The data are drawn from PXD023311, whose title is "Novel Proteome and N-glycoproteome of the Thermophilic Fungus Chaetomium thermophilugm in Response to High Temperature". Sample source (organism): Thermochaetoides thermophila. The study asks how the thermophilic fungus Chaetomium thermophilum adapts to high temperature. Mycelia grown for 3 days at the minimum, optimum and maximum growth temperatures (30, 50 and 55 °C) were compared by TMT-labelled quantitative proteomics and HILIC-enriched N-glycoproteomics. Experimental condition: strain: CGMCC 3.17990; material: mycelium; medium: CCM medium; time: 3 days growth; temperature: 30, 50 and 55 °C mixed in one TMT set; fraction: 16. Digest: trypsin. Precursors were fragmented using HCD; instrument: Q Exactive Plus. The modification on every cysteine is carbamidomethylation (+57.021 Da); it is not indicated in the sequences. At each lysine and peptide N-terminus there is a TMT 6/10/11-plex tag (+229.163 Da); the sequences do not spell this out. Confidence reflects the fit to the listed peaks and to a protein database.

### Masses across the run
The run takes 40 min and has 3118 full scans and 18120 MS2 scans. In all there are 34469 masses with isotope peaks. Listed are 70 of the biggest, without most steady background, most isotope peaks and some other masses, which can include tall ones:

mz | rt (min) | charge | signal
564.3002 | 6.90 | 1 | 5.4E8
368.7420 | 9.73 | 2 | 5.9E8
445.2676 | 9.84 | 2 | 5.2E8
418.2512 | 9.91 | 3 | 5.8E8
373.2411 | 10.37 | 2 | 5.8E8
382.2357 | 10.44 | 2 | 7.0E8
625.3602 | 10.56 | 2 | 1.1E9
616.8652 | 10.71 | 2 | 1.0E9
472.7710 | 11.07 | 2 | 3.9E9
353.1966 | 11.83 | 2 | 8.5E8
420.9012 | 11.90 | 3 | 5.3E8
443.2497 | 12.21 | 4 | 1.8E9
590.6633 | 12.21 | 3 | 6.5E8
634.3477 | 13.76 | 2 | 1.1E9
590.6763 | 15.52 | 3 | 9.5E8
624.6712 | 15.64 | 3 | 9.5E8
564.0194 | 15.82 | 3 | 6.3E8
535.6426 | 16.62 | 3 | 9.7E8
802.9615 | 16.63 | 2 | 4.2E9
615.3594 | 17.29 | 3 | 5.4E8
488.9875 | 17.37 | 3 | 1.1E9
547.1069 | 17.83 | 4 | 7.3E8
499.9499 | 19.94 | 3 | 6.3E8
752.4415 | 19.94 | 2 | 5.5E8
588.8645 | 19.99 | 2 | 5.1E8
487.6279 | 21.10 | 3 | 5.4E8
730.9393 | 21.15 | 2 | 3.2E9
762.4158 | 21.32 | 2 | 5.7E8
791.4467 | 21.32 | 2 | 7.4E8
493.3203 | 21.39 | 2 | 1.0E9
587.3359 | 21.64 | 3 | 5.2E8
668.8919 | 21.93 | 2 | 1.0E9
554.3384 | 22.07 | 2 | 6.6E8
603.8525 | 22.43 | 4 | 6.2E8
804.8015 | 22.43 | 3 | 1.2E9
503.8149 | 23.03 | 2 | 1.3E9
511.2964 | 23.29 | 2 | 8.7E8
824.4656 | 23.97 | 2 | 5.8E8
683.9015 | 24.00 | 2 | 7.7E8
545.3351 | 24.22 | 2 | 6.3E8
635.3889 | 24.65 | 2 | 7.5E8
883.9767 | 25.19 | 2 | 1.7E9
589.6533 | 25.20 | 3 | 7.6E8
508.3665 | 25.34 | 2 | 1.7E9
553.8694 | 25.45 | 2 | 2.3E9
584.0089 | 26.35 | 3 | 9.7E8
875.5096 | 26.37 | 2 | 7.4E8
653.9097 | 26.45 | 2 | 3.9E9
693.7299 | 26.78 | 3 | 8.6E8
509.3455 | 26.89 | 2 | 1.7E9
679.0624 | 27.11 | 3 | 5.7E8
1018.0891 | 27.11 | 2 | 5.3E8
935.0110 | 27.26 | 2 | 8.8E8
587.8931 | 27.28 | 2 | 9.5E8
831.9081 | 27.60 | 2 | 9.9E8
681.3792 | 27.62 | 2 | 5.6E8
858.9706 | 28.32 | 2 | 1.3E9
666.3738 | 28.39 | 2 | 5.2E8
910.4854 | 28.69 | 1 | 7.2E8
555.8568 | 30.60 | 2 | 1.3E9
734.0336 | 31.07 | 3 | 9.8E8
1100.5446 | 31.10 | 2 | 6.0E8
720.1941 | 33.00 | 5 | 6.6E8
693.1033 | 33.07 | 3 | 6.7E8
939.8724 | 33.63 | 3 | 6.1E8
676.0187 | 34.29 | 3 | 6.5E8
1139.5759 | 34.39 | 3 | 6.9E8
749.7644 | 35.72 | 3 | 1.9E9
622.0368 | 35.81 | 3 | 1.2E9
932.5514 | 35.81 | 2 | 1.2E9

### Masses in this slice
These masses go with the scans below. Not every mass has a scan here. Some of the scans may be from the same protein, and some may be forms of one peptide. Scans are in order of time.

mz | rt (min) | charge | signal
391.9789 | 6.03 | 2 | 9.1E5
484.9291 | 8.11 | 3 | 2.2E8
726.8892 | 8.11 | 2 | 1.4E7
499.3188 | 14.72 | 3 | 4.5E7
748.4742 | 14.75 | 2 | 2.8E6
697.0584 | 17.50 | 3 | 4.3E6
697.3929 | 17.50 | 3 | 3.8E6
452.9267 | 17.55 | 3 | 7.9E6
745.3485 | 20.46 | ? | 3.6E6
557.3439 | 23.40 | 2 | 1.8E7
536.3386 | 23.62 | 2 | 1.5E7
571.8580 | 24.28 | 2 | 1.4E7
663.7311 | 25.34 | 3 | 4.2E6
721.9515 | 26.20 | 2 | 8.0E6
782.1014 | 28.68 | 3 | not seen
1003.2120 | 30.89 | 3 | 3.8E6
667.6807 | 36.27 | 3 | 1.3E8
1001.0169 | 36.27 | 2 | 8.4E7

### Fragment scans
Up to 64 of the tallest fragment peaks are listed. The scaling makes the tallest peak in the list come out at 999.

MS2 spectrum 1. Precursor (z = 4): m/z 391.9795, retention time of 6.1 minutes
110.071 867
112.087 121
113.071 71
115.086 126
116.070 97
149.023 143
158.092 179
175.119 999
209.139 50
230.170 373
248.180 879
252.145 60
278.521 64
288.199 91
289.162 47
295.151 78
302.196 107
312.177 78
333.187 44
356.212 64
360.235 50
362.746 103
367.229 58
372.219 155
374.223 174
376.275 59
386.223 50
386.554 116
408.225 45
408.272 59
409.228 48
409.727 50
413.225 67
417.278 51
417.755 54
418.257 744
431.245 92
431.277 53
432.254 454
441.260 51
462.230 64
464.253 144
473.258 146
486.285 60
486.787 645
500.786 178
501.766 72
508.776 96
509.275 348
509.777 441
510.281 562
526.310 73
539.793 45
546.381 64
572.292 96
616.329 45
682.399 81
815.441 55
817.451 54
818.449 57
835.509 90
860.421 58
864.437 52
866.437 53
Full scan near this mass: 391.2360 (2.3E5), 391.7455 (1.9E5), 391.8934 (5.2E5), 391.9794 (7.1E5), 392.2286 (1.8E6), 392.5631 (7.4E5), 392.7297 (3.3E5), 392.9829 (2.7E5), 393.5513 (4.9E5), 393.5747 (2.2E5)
Assigned peaks: 110.071 H immonium; 112.087 R-NH3 immonium; 158.092 y1-NH3; 175.119 y1; 230.170 intact tag; 333.187 y3; 362.746 b2^2+; 367.229 b1; 431.277 b3^2+; 462.230 y4
Possible identities:
* HKHEIETGR	50%
* something else	50%

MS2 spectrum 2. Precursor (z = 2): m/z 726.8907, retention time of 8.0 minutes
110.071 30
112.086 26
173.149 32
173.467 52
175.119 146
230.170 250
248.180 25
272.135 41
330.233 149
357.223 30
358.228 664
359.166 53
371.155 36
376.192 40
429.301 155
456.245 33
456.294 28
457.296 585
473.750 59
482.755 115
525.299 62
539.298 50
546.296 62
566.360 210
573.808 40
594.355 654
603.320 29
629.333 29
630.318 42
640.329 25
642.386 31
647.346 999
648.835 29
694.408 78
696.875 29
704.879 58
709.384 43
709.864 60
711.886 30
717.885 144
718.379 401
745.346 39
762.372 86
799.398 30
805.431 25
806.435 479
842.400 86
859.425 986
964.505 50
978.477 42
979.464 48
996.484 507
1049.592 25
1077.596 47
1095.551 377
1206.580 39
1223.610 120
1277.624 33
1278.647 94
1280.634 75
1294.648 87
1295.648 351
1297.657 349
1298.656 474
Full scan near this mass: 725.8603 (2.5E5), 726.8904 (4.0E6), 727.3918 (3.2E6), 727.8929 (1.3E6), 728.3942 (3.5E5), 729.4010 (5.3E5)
Assigned peaks: 110.071 H immonium; 112.086 R-NH3 immonium; 175.119 y1; 230.170 intact tag; 272.135 y2-NH3; 330.233 a1; 358.228 b1; 359.166 y3-NH3; 371.155 int PDTG; 376.192 y3; 429.301 a2; 457.296 b2; 473.750 b7-H2O^2+; 482.755 b7^2+; 539.298 b8^2+; 546.296 y5; 566.360 a3; 573.808 b9-H2O^2+; 594.355 b3; 629.333 y6-H2O; 630.318 y6-NH3; 647.346 y6; 717.885 prec-H2O^2+; 718.379 prec-NH3^2+; 745.346 y7-NH3; 762.372 y7; 806.435 b5; 842.400 y8-NH3; 859.425 y8; 964.505 b7; 978.477 y9-H2O; 979.464 y9-NH3; 996.484 y9; 1049.592 a8; 1077.596 b8; 1095.551 y10
Possible identities:
* QVHPDTGISNR	99%

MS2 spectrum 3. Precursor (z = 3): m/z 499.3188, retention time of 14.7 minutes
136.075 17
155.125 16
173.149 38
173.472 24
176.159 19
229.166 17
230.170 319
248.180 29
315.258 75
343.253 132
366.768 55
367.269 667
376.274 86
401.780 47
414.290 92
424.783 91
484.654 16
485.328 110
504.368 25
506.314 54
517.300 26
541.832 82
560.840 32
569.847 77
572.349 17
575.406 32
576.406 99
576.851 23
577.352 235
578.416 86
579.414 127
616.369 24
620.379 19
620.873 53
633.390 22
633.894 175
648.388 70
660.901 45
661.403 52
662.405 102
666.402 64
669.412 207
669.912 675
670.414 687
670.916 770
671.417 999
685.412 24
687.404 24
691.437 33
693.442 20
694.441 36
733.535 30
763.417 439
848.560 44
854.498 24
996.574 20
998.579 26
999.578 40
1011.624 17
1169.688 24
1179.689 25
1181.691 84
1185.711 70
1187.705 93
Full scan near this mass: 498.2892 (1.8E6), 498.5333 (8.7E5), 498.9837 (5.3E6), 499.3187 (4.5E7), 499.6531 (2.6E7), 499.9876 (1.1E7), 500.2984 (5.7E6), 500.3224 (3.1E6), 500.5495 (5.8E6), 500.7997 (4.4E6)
Assigned peaks: 136.075 Y immonium; 230.170 intact tag; 315.258 a1; 343.253 b1; 367.269 y2^2+; 376.274 y1; 414.290 b2; 424.783 y3^2+; 485.328 b3; 506.314 y4^2+; 541.832 y5^2+; 560.840 b6^2+; 577.352 y6^2+; 648.388 b4; 733.535 y2; 763.417 b5; 848.560 y3; 1011.624 y4
Possible identities:
* LAAYN[+0.9840]KK	99%

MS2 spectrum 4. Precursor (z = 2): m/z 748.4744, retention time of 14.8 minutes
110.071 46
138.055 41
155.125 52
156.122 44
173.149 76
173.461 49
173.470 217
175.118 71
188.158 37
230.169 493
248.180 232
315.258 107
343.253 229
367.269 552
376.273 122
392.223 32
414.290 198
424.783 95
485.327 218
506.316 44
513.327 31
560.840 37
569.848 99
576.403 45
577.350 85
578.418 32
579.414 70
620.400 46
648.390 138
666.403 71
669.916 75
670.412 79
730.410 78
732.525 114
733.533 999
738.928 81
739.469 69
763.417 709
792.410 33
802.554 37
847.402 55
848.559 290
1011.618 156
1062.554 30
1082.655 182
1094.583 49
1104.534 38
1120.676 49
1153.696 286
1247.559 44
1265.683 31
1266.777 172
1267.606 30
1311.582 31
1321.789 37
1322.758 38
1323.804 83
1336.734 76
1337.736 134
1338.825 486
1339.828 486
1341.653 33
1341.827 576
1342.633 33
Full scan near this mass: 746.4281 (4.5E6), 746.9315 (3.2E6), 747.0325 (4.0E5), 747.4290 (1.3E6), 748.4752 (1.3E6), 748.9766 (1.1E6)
Same neutral mass as scan 3, in a different charge state and at about the same time. Recurring here: that scan's b5, b6^2+, y1, y2, y3, y4, y4^2+ and y6^2+.
Assigned peaks: 230.169 intact tag; 315.258 a1; 343.253 b1; 376.273 y1; 414.290 b2; 485.327 b3; 506.316 y4^2+; 560.840 b6^2+; 577.350 y6^2+; 648.390 b4; 733.533 y2; 739.469 prec-H2O^2+; 763.417 b5; 848.559 y3; 1011.618 y4; 1082.655 y5; 1120.676 b6; 1153.696 y6
Possible identities:
* LAAYN[+0.9840]KK	99%

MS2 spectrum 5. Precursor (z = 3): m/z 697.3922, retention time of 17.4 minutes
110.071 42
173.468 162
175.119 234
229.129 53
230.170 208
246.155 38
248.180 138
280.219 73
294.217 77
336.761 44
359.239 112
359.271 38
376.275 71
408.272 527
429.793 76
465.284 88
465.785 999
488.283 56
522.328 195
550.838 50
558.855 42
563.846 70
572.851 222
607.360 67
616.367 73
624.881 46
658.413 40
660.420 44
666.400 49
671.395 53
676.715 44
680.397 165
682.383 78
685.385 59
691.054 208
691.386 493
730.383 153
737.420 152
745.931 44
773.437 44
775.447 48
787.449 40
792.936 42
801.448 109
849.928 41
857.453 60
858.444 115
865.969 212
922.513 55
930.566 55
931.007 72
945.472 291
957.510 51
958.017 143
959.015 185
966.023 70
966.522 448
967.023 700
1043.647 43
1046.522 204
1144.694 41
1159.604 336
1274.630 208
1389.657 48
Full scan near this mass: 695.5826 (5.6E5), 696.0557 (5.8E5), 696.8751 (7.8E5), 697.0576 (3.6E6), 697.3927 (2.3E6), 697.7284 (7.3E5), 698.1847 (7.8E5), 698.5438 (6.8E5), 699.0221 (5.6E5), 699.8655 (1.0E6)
Assigned peaks: 175.119 y1; 229.129 y2-NH3; 230.170 intact tag; 246.155 y2; 294.217 b1^2+; 359.239 y3; 408.272 b3^2+; 465.785 b4^2+; 488.283 y4; 522.328 b5^2+; 563.846 b6-H2O^2+; 572.851 b6^2+; 607.360 b7-H2O^2+; 616.367 b7^2+; 671.395 b8-H2O^2+; 680.397 b8^2+; 691.054 prec-H2O^3+; 691.386 prec-NH3^3+; 730.383 y6; 737.420 b9^2+; 792.936 b10-NH3^2+; 801.448 b10^2+; 857.453 b11-NH3^2+; 858.444 y7; 865.969 b11^2+; 922.513 b12^2+; 930.566 b4; 945.472 y8; 1043.647 b5; 1046.522 y9; 1144.694 b6; 1159.604 y10; 1274.630 y11; 1389.657 y12
Possible identities:
* KLDDLTSQNQELAR at M+1	99%

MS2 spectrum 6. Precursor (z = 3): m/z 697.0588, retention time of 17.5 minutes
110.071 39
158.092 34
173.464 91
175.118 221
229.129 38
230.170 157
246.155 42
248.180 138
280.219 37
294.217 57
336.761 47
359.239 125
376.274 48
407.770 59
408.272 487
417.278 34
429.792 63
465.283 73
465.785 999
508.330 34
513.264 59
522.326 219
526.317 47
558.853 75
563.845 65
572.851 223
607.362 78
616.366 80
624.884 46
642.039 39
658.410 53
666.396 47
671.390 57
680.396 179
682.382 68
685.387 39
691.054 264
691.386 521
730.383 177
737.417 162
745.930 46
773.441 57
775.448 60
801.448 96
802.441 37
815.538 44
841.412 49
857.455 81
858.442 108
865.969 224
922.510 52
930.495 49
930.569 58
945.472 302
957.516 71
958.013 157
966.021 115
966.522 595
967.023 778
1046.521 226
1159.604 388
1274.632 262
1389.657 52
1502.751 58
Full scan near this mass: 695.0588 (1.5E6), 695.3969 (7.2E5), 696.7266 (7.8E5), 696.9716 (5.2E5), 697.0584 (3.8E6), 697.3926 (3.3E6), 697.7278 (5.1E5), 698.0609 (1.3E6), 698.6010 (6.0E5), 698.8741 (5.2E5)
Assigned peaks: 158.092 y1-NH3; 175.118 y1; 229.129 y2-NH3; 230.170 intact tag; 246.155 y2; 294.217 b1^2+; 359.239 y3; 408.272 b3^2+; 465.785 b4^2+; 522.326 b5^2+; 563.845 b6-H2O^2+; 572.851 b6^2+; 607.362 b7-H2O^2+; 616.366 b7^2+; 671.390 b8-H2O^2+; 680.396 b8^2+; 691.054 prec-H2O^3+; 691.386 prec-NH3^3+; 730.383 y6; 737.417 b9^2+; 801.448 b10^2+; 815.538 b3; 841.412 y7-NH3; 857.455 b11-NH3^2+; 858.442 y7; 865.969 b11^2+; 922.510 b12^2+; 930.569 b4; 945.472 y8; 1046.521 y9; 1159.604 y10; 1274.632 y11; 1389.657 y12; 1502.751 y13
Possible identities:
* KLDDLTSQNQELAR	99%

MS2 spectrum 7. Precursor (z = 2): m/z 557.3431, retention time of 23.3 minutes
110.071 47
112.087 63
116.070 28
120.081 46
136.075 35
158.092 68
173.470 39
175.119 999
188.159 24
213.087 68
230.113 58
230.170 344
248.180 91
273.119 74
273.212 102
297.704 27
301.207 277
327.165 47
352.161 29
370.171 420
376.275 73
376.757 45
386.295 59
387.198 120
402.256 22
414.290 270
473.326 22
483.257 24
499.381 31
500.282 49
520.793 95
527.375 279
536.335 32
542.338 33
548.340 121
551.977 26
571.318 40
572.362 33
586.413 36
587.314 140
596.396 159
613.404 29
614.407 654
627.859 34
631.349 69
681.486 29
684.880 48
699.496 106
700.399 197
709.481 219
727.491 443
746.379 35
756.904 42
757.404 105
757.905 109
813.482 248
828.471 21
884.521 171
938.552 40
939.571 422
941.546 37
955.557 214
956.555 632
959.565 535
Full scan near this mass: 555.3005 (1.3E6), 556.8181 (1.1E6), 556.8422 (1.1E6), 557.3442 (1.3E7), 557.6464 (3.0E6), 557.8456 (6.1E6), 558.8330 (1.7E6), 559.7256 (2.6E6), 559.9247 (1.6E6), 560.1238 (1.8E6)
Assigned peaks: 112.087 R-NH3 immonium; 158.092 y1-NH3; 175.119 y1; 213.087 int PD; 230.170 intact tag; 273.119 y2-NH3; 273.212 a1; 301.207 b1; 370.171 y3-NH3; 386.295 a2; 387.198 y3; 414.290 b2; 483.257 y4-NH3; 499.381 a3; 500.282 y4; 527.375 b3; 548.340 prec-H2O^2+; 586.413 a4; 587.314 y5; 596.396 b4-H2O; 614.407 b4; 699.496 a5; 700.399 y6; 709.481 b5-H2O; 727.491 b5; 813.482 y7; 939.571 b7
Possible identities:
* ALLSLPDR	99%

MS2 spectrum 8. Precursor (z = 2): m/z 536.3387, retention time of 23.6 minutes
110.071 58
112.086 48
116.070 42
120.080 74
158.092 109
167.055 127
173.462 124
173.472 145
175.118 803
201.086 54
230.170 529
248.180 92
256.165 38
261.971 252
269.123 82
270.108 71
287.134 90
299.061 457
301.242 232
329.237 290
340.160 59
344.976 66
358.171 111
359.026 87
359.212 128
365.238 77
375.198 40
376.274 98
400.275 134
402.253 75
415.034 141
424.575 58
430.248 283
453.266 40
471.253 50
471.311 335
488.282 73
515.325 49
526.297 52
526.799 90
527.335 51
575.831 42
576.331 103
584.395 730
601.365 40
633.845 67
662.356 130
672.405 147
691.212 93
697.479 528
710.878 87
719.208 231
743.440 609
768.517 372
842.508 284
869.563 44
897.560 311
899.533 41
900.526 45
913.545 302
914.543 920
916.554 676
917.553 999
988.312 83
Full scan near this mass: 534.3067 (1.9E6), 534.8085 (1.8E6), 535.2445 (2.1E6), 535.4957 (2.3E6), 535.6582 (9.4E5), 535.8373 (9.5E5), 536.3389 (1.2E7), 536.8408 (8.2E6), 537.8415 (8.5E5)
Assigned peaks: 112.086 R-NH3 immonium; 158.092 y1-NH3; 175.118 y1; 230.170 intact tag; 256.165 int AAL; 287.134 y2-NH3; 301.242 a1; 329.237 b1; 358.171 y3-NH3; 375.198 y3; 400.275 b2; 471.253 y4-NH3; 471.311 b3; 488.282 y4; 527.335 prec-H2O^2+; 584.395 b4; 601.365 y5; 672.405 y6; 697.479 b5; 743.440 y7; 768.517 b6; 869.563 a7; 897.560 b7
Possible identities:
* VAALLAER	99%

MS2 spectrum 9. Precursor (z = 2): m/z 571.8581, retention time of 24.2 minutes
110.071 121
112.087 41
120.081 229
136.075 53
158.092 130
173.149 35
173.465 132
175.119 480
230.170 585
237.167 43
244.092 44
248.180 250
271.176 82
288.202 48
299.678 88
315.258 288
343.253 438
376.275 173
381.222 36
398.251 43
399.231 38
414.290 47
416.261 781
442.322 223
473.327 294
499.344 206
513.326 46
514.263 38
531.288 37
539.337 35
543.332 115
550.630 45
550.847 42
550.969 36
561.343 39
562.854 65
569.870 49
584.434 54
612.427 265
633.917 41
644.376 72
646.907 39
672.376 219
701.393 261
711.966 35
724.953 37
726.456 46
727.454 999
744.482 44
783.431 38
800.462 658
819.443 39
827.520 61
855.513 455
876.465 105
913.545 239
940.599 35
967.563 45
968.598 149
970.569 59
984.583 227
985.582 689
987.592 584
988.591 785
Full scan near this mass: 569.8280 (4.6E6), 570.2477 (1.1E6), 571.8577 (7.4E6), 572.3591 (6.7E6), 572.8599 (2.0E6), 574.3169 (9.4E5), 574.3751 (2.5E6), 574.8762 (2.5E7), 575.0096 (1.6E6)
Assigned peaks: 112.087 R-NH3 immonium; 158.092 y1-NH3; 175.119 y1; 230.170 intact tag; 244.092 int DQ; 271.176 y2-NH3; 288.202 y2; 315.258 a1; 343.253 b1; 398.251 y3-H2O; 399.231 y3-NH3; 416.261 y3; 442.322 b2; 499.344 b3; 514.263 y4-NH3; 531.288 y4; 562.854 prec-H2O^2+; 584.434 a4; 612.427 b4; 644.376 y5; 701.393 y6; 727.454 b5; 783.431 y7-NH3; 800.462 y7; 827.520 a6; 855.513 b6; 940.599 a7; 968.598 b7
Possible identities:
* IVGLDQLR	99%

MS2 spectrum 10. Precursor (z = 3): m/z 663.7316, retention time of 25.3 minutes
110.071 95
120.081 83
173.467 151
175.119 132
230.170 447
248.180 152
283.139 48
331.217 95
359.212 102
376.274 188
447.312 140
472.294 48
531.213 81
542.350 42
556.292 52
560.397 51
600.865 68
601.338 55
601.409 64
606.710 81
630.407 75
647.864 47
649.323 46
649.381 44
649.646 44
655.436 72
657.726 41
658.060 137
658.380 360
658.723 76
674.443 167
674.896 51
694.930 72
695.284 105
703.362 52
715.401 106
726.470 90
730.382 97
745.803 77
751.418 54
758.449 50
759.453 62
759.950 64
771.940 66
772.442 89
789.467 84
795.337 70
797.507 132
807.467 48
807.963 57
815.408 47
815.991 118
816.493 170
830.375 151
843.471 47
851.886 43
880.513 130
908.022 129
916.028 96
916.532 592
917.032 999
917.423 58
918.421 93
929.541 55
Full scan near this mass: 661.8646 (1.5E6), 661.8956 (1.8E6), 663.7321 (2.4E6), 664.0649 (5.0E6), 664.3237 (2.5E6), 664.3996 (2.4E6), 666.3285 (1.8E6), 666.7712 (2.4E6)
Assigned peaks: 230.170 intact tag; 331.217 a1; 359.212 b1; 376.274 y1; 447.312 y2; 472.294 b2; 560.397 y3; 600.865 b6^2+; 601.338 b3; 630.407 y7^2+; 649.381 b7-H2O^2+; 657.726 prec-H2O^3+; 658.060 prec-NH3^3+; 658.380 b7^2+; 674.443 y4; 694.930 y8^2+; 715.401 b8^2+; 730.382 b4; 759.453 y9^2+; 759.950 y9^2+ 13C; 771.940 b9^2+; 772.442 y5-NH3; 789.467 y5; 807.467 b10^2+; 807.963 b10^2+ 13C; 815.991 y10^2+; 816.493 y10^2+ 13C; 843.471 b5
Possible identities:
* ELEELKDNLAK	99%

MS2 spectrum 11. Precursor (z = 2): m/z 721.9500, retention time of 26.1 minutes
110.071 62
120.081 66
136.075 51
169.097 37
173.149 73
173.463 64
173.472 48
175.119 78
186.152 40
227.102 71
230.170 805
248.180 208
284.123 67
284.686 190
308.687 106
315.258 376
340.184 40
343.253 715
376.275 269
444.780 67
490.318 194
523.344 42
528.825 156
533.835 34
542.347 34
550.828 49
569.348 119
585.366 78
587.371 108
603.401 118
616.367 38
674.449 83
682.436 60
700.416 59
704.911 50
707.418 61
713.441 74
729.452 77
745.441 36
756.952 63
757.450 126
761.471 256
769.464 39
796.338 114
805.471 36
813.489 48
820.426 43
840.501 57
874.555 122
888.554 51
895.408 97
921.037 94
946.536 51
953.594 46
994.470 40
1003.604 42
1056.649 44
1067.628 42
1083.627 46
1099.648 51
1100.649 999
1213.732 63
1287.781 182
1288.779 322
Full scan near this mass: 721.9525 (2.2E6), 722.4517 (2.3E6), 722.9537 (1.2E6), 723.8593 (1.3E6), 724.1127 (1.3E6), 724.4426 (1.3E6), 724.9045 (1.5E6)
Assigned peaks: 227.102 int PE; 230.170 intact tag; 315.258 a1; 340.184 int PEI; 343.253 b1; 376.275 y1; 490.318 y2; 550.828 y8^2+; 569.348 b3; 603.401 y3; 682.436 b4; 713.441 prec-NH3^2+; 761.471 y5; 769.464 b5; 840.501 b6; 874.555 y6; 953.594 b7; 1003.604 y7; 1067.628 b8; 1083.627 y8-NH3; 1100.649 y8
Possible identities:
* LPEISALNK	99%

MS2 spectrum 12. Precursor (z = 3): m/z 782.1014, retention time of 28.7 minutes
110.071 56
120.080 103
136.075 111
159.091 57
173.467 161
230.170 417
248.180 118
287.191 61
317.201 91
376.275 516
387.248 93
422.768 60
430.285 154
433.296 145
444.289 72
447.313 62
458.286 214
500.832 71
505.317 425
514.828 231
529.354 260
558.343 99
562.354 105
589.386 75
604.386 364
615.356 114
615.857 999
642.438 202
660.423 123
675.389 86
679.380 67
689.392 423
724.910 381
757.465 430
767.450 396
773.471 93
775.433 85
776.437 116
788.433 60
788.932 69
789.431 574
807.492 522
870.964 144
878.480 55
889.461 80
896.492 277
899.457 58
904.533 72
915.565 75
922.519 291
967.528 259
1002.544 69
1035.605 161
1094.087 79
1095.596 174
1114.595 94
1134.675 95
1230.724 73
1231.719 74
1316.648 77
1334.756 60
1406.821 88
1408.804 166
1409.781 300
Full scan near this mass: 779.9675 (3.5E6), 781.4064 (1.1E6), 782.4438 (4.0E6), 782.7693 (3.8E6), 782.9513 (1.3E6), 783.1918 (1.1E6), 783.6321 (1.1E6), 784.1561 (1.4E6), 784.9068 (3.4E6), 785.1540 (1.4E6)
Assigned peaks: 120.080 F immonium; 136.075 Y immonium; 230.170 intact tag; 376.275 y1; 387.248 b3^2+; 422.768 b4^2+; 458.286 b5^2+; 505.317 y2; 514.828 b6^2+; 558.343 b7^2+; 604.386 y3; 615.857 b8^2+; 689.392 b9^2+; 724.910 b10^2+; 767.450 y4; 789.431 b11^2+; 870.964 b12^2+; 878.480 y5-H2O; 896.492 y5; 915.565 b5; 967.528 y6; 1114.595 y7; 1316.648 y9
Possible identities:
* KGEAALSDFAEYVEK	99%

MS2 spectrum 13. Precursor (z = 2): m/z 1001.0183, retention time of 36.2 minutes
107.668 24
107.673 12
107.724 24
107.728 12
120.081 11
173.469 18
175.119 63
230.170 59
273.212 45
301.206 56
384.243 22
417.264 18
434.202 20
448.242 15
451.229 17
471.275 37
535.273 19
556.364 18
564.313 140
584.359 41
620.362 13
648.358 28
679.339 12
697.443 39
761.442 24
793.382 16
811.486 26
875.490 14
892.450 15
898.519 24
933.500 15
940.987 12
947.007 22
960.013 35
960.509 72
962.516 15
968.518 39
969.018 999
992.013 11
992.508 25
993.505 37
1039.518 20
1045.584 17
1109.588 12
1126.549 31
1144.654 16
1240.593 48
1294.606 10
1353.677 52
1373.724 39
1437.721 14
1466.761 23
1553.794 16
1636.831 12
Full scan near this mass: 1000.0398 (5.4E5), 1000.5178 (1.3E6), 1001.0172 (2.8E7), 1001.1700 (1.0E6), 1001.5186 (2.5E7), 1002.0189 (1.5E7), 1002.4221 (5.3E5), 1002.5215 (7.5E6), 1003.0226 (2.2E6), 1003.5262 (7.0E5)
Assigned peaks: 120.081 F immonium; 175.119 y1; 230.170 intact tag; 273.212 a1; 301.206 b1; 384.243 b2-CH4SO; 434.202 y3-NH3; 448.242 b2; 451.229 y3; 471.275 b3-CH4SO; 535.273 b3; 564.313 y4; 584.359 b4-CH4SO; 620.362 a4; 648.358 b4; 679.339 y5; 697.443 b5-CH4SO; 761.442 b5; 793.382 y6; 811.486 b6-CH4SO; 875.490 b6; 892.450 y7; 898.519 b7-CH4SO; 962.516 b7; 969.018 prec-CH4SO^2+; 992.013 prec-H2O^2+; 992.508 prec-NH3^2+; 1039.518 y8; 1045.584 b8-CH4SO; 1109.588 b8; 1126.549 y9; 1144.654 b9-CH4SO; 1240.593 y10; 1353.677 y11; 1373.724 b11-CH4SO; 1437.721 b11; 1466.761 y12; 1553.794 y13; 1636.831 y14-CH4SO
Possible identities:
* AM[+15.9949]SILNSFVNDIFER	99%

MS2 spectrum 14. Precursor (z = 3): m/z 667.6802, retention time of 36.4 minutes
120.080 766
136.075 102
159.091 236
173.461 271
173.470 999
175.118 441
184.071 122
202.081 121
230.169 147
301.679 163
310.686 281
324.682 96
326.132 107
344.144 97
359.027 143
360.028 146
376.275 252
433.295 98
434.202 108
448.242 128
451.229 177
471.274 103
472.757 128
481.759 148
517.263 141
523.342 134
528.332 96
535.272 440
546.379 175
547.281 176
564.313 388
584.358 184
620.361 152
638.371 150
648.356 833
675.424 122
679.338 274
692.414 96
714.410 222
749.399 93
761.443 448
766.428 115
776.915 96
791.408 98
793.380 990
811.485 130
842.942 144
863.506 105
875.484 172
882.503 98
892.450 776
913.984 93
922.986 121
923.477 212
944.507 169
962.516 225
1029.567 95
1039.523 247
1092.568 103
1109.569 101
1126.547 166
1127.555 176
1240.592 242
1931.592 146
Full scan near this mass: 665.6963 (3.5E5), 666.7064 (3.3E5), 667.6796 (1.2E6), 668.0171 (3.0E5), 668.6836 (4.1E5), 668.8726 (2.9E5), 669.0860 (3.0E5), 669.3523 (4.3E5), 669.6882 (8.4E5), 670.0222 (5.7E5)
Same neutral mass as scan 13, in a different charge state and at about the same time. Recurring here: scan 13's y3, y4, y5, y6, y7, y8, y9 and y10.
Assigned peaks: 120.080 F immonium; 175.118 y1; 184.071 int NS-H2O; 202.081 int NS; 230.169 intact tag; 434.202 y3-NH3; 448.242 b2; 451.229 y3; 471.274 b3-CH4SO; 517.263 b3-H2O; 535.272 b3; 547.281 y4-NH3; 564.313 y4; 584.358 b4-CH4SO; 620.361 a4; 648.356 b4; 679.338 y5; 761.443 b5; 793.380 y6; 811.485 b6-CH4SO; 875.484 b6; 892.450 y7; 944.507 b7-H2O; 962.516 b7; 1039.523 y8; 1126.547 y9; 1127.555 y9 13C; 1240.592 y10
Possible identities:
* AM[+15.9949]SILNSFVNDIFER	99%

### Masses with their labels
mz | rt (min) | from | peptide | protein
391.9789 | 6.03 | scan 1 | HKHEIETGR (uncertain) | GTP-binding protein 1-like protein (G0SFQ3), if the peptide is right
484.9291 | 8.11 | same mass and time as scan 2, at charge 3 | QVHPDTGISNR | Histone H2B (G0SAY2)
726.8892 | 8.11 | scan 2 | QVHPDTGISNR | Histone H2B (G0SAY2)
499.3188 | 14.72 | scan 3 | LAAYN[+0.9840]KK | Histone H2B (G0SAY2)
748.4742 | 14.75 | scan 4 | LAAYN[+0.9840]KK | Histone H2B (G0SAY2)
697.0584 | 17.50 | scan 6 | KLDDLTSQNQELAR | PH domain-containing protein (G0S0Z6)
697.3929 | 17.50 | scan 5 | KLDDLTSQNQELAR at M+1 | PH domain-containing protein (G0S0Z6)
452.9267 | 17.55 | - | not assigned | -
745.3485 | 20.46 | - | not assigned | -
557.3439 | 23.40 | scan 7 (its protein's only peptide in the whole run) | ALLSLPDR | DNA mismatch repair protein HSM3 N-terminal domain-containing protein (G0S4X4) (rests on one peptide)
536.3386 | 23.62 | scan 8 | VAALLAER | UBX domain-containing protein 2 (G0S1C2)
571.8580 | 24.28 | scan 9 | IVGLDQLR | UBX domain-containing protein 2 (G0S1C2)
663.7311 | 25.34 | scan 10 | ELEELKDNLAK | PH domain-containing protein (G0S0Z6)
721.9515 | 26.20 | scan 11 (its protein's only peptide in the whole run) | LPEISALNK | Peptidase M20 domain-containing protein 2 (G0SH44) (rests on one peptide)
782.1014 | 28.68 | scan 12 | KGEAALSDFAEYVEK | GTP-binding protein 1-like protein (G0SFQ3)
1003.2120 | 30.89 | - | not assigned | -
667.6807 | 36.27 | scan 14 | AM[+15.9949]SILNSFVNDIFER | Histone H2B (G0SAY2)
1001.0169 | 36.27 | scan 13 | AM[+15.9949]SILNSFVNDIFER | Histone H2B (G0SAY2)

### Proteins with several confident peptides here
- Scans 2, 3, 4, 13 and 14: 3 peptides of Histone H2B (CTHT_0048210, G0SAY2, Chaetomium thermophilum). These scans cover residues 61-86 and 94-100 of its 140 residues.
- Scans 5, 6 and 10: 2 peptides of PH domain-containing protein (CTHT_0011800, G0S0Z6, Chaetomium thermophilum). These scans cover residues 292-302 and 338-351 of its 1743 residues.
- Scans 8 and 9: 2 peptides of UBX domain-containing protein 2 (CTHT_0013080, G0S1C2, Chaetomium thermophilum). These scans cover residues 195-202 and 486-493 of its 519 residues.